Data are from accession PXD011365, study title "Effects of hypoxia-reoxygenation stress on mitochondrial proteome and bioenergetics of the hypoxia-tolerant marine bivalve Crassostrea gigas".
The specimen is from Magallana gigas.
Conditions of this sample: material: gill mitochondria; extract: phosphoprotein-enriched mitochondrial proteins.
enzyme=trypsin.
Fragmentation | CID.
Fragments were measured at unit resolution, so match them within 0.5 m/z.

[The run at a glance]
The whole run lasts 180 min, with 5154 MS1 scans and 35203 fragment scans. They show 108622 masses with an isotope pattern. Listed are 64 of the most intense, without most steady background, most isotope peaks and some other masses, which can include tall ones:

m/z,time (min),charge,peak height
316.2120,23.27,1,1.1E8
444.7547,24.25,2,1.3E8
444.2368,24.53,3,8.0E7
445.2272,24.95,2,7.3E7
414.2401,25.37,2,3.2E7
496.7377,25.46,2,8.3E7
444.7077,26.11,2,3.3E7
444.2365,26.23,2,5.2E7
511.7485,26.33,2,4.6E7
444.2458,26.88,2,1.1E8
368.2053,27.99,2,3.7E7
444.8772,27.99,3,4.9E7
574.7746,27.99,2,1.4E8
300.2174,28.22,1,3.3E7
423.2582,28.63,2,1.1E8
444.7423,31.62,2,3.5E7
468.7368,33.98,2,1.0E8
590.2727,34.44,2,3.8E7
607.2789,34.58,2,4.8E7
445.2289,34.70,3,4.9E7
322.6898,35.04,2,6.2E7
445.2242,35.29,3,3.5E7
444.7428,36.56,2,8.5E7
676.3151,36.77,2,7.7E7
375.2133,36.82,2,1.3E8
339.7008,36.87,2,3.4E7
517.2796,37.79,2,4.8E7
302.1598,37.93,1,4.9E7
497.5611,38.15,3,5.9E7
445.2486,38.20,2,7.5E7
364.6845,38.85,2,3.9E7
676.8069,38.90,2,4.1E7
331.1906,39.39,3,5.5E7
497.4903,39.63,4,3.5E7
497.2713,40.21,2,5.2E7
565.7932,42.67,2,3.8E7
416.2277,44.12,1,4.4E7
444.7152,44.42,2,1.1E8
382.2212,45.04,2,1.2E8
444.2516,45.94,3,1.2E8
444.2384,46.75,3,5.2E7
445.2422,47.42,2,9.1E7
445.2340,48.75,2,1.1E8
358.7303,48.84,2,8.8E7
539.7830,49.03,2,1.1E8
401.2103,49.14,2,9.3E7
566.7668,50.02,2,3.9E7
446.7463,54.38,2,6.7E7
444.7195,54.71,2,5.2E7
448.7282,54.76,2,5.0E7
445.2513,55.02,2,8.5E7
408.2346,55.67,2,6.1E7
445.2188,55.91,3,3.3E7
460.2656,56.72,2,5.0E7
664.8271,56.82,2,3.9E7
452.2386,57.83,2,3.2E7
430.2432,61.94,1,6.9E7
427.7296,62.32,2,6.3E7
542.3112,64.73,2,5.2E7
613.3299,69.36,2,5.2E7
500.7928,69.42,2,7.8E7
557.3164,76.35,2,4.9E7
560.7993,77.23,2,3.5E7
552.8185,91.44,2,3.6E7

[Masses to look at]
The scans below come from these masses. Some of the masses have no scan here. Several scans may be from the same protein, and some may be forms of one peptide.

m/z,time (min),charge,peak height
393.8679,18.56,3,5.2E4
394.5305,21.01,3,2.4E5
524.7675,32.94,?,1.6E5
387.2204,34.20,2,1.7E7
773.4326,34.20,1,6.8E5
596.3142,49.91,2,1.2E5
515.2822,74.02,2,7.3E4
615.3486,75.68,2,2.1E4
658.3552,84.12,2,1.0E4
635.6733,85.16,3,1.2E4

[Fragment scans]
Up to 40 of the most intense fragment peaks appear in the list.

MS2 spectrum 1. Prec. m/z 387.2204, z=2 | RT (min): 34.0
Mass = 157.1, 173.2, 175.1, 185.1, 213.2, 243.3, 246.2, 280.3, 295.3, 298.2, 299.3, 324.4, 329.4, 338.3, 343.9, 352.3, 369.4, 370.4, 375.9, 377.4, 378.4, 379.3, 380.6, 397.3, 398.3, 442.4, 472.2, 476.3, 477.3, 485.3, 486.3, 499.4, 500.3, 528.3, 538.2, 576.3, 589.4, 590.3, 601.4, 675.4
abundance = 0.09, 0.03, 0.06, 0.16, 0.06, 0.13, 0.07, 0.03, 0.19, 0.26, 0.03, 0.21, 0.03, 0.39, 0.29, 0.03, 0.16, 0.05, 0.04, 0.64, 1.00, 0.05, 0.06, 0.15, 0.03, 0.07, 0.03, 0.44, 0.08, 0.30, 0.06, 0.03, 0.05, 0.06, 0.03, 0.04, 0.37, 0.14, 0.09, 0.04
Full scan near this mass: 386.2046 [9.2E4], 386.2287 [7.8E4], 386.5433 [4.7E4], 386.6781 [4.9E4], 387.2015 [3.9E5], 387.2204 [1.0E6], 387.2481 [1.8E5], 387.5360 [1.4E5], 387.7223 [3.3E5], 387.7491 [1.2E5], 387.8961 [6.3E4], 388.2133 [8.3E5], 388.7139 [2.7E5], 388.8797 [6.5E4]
Matches:
1. SPLVMAR | almost certain
Ion assignments: p-H2O(2+) 378.4, y3 377.4, y4 476.3, y5 589.4, y6(2+) 343.9, b3 298.2, y5(2+) 295.3, b2 185.1, b4 397.3, y5 iso1 590.3, a2 157.1, y4 iso1 477.3, y2 246.2, y1 175.1, b5 528.3, a5 500.3, b3-H2O 280.3, b4 iso1 398.3

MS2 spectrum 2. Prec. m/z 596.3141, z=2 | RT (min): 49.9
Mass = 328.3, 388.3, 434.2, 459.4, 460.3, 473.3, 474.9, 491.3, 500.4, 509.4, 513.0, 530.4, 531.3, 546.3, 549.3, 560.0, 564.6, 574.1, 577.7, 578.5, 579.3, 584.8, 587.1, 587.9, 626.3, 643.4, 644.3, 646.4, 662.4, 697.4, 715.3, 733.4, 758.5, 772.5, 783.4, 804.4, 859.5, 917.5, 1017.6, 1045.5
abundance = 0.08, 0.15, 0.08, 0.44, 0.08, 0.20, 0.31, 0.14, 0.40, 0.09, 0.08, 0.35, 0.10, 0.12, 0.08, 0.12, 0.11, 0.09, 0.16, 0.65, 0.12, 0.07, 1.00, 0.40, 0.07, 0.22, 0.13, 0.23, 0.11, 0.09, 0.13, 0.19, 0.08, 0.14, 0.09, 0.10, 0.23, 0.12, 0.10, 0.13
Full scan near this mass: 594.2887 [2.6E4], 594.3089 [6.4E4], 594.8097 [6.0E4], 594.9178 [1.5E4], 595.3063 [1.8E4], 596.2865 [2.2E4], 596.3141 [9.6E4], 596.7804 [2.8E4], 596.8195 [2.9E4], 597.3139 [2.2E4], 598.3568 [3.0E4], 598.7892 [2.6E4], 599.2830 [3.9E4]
Matches:
1. SSSASELAALQK | almost certain
Ion assignments: p-H2O(2+) 587.1, y4 459.4, y10-H2O(2+) 500.4, y5 530.4, y8 859.5, y6 643.4, b8 733.4, y3 388.3, y7 772.5, b8-H2O 715.3, b11 1045.5, b10 917.5, b7 662.4, b9 804.4, y10 1017.6, y5 iso1 531.3, y10(2+) 509.4, y4 iso1 460.3, b6 549.3, y6-NH3 626.3

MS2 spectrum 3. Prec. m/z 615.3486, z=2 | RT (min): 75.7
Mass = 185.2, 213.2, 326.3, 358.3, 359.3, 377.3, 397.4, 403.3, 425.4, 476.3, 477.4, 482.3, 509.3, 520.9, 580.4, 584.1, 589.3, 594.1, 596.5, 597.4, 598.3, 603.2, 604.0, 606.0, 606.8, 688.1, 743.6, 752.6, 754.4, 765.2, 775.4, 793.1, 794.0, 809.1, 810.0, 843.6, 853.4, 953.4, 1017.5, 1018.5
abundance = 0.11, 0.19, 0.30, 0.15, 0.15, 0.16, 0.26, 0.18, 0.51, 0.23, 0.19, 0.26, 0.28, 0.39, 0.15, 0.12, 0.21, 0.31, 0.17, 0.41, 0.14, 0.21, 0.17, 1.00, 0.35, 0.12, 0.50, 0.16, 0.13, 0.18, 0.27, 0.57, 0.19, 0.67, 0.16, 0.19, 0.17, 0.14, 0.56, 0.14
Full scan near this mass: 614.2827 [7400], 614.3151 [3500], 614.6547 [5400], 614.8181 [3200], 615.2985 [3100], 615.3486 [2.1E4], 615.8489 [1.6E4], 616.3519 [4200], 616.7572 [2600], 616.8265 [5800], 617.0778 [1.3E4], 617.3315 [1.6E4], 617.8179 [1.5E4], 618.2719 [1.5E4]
Matches:
1. IVNQWIVETK | almost certain
Ion assignments: p-H2O(2+) 606.0, y8 1017.5, y8(2+) 509.3, y6 775.4, y4 476.3, y5 589.3, b2 213.2, b7 853.4, y3 377.3, y8 iso1 1018.5, b6 754.4, a2 185.2

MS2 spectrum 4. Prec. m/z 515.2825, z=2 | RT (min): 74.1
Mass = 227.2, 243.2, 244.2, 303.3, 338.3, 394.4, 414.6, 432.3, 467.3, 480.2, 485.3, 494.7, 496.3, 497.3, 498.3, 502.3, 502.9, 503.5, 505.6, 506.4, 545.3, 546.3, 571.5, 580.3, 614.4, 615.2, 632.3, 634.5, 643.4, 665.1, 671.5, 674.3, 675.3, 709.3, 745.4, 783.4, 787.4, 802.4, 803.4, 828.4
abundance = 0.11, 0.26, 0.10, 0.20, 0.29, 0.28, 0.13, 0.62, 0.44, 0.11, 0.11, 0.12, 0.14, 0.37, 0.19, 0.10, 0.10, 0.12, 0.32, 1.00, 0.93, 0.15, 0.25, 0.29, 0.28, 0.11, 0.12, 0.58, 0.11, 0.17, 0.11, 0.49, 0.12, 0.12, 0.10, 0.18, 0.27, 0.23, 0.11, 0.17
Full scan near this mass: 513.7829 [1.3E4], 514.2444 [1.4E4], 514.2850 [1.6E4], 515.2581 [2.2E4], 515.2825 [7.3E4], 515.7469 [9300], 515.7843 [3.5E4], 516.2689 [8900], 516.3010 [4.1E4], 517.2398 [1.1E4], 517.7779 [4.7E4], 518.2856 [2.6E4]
Matches:
1. ELLELEQR | highly likely
Ion assignments: p-H2O(2+) 506.4, y4 545.3, y3 432.3, y5 674.3, b4-H2O 467.3, b3-H2O 338.3, b5-H2O 580.3, y6(2+) 394.4, y6 787.4, b2 243.2, y2 303.3, y4 iso1 546.3, y5 iso1 675.3, b6-H2O 709.3, b4 485.3

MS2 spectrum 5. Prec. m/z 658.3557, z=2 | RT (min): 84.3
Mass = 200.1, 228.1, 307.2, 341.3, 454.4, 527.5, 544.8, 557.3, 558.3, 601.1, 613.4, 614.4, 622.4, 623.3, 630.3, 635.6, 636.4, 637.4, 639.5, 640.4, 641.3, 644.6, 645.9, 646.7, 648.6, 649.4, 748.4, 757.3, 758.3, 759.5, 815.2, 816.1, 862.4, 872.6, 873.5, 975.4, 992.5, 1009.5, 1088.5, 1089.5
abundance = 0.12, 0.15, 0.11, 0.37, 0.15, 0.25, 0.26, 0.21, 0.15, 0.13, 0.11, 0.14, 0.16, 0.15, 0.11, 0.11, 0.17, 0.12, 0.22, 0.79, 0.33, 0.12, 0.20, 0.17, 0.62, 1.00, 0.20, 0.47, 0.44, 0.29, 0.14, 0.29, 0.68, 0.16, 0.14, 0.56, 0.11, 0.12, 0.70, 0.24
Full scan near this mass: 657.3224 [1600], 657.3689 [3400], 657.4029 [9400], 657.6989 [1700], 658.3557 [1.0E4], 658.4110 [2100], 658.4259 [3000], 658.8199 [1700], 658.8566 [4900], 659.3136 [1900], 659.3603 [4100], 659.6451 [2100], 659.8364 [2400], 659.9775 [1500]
Matches:
1. NILINDNLVC[+57.0215]K | almost certain
Ion assignments: p-H2O(2+) 649.4, y9 1088.5, y7 862.4, y8 975.4, b3 341.3, y9(2+) 544.8, y9 iso1 1089.5, y6 748.4, b4 454.4, b2 228.1, a2 200.1, b9 1009.5, y2 307.2, b9-NH3 992.5

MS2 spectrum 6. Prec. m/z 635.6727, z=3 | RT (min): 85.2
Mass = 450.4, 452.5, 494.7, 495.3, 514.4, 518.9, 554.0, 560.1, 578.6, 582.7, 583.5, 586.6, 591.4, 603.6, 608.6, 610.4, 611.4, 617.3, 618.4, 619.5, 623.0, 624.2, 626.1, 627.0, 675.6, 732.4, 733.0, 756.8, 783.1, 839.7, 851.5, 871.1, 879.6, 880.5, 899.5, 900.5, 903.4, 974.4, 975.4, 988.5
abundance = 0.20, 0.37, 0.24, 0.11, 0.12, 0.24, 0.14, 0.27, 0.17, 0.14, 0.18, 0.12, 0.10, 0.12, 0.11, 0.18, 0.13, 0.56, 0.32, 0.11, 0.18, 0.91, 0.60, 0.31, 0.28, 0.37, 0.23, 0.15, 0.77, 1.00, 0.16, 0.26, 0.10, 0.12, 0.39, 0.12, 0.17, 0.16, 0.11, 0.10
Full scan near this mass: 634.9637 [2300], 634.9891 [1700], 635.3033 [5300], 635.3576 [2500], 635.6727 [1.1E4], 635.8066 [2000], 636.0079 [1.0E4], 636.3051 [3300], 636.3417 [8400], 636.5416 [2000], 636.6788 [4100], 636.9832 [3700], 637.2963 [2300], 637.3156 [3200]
Matches:
1. QVLTNAIEHPANLELDK | almost certain
Ion assignments: y15(2+) 839.7, y14(2+) 783.1, y5 617.3, y8 899.5, y13(2+) 732.4, y12(2+) 675.6, y15(3+) 560.1, b16-H2O(2+) 871.1, y9(2+) 518.9, y8(2+) 450.4, y10(2+) 583.5, y8 iso1 900.5, b9-H2O 988.5

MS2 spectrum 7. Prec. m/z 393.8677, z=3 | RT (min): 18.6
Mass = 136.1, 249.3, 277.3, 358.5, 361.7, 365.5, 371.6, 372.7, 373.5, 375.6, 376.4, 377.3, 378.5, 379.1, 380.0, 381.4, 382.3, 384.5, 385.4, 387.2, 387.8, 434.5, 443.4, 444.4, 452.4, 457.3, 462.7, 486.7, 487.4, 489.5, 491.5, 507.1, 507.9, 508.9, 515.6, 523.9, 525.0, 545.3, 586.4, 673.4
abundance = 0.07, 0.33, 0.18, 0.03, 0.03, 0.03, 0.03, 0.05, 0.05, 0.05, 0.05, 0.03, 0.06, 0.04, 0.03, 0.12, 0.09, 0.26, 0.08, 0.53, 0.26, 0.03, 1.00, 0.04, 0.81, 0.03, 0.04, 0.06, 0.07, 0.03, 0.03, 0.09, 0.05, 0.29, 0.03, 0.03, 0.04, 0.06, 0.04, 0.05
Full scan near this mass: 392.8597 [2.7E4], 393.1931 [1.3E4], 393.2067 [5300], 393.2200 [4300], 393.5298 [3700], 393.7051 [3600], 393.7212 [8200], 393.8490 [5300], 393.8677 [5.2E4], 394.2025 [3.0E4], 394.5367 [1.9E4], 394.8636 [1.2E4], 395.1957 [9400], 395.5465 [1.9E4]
Matches:
1. YLETKPDGEK | almost certain
Ion assignments: y8-H2O(2+) 443.4, y8(2+) 452.4, a2 249.3, y7(2+) 387.8, b2 277.3, b4 507.1, y5 545.3, y6 673.4

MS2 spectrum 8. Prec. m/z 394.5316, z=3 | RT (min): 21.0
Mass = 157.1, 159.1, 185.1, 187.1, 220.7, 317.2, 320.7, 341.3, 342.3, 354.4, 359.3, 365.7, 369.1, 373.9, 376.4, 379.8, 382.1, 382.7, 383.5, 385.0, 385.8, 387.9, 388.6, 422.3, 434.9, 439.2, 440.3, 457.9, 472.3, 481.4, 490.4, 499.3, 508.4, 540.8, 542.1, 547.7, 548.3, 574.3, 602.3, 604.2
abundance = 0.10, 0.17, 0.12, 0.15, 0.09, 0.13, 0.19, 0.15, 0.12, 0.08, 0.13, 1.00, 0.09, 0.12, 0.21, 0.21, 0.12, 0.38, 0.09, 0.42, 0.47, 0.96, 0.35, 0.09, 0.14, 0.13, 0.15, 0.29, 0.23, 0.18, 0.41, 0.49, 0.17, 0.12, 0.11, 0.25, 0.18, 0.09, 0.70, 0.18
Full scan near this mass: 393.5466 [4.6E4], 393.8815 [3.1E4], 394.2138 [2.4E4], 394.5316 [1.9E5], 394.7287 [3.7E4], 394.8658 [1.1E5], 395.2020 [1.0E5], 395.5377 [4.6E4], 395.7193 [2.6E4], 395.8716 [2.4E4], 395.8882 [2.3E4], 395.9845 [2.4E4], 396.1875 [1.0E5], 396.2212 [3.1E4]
Matches:
1. SPEVEAEVGHK | almost certain
Ion assignments: y10(3+) 365.7, y9(2+) 499.3, y7(2+) 385.0, y6(2+) 320.7, y3 341.3, y4 440.3, y8(2+) 434.9, b2 185.1, b5 542.1, a2 157.1, y4-H2O 422.3

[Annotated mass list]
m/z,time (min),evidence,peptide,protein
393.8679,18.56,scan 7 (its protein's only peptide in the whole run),YLETKPDGEK,VWFA domain-containing protein (A0A8W8N3R2) (rests on one peptide)
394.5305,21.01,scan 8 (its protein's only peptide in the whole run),SPEVEAEVGHK,Metalloendopeptidase (K1PDK9) (rests on one peptide)
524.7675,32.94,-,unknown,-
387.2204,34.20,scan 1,SPLVMAR,Putative sodium/potassium-transporting ATPase subunit beta-2 (K1R7J6)
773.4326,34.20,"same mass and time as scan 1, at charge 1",SPLVMAR,Putative sodium/potassium-transporting ATPase subunit beta-2 (K1R7J6)
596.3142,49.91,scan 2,SSSASELAALQK,DUF885 domain-containing protein (A0A8W8ITS4)
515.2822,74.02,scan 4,ELLELEQR,Mitochondria-eating protein (A0A8W8KW81)
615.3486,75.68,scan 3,IVNQWIVETK,DUF885 domain-containing protein (A0A8W8ITS4)
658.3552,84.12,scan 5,NILINDNLVC[+57.0215]K,receptor protein-tyrosine kinase (K1QIZ1)
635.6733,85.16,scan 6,QVLTNAIEHPANLELDK,Mitochondria-eating protein (A0A8W8KW81)

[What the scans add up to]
- Scans 2 and 3: 2 peptides of DUF885 domain-containing protein (A0A8W8ITS4, Magallana gigas). These scans cover residues 22-33 and 588-597 of its 635 residues.
- Scans 4 and 6: 2 peptides of Mitochondria-eating protein (A0A8W8KW81, Magallana gigas). These scans cover residues 151-158 and 616-632 of its 751 residues.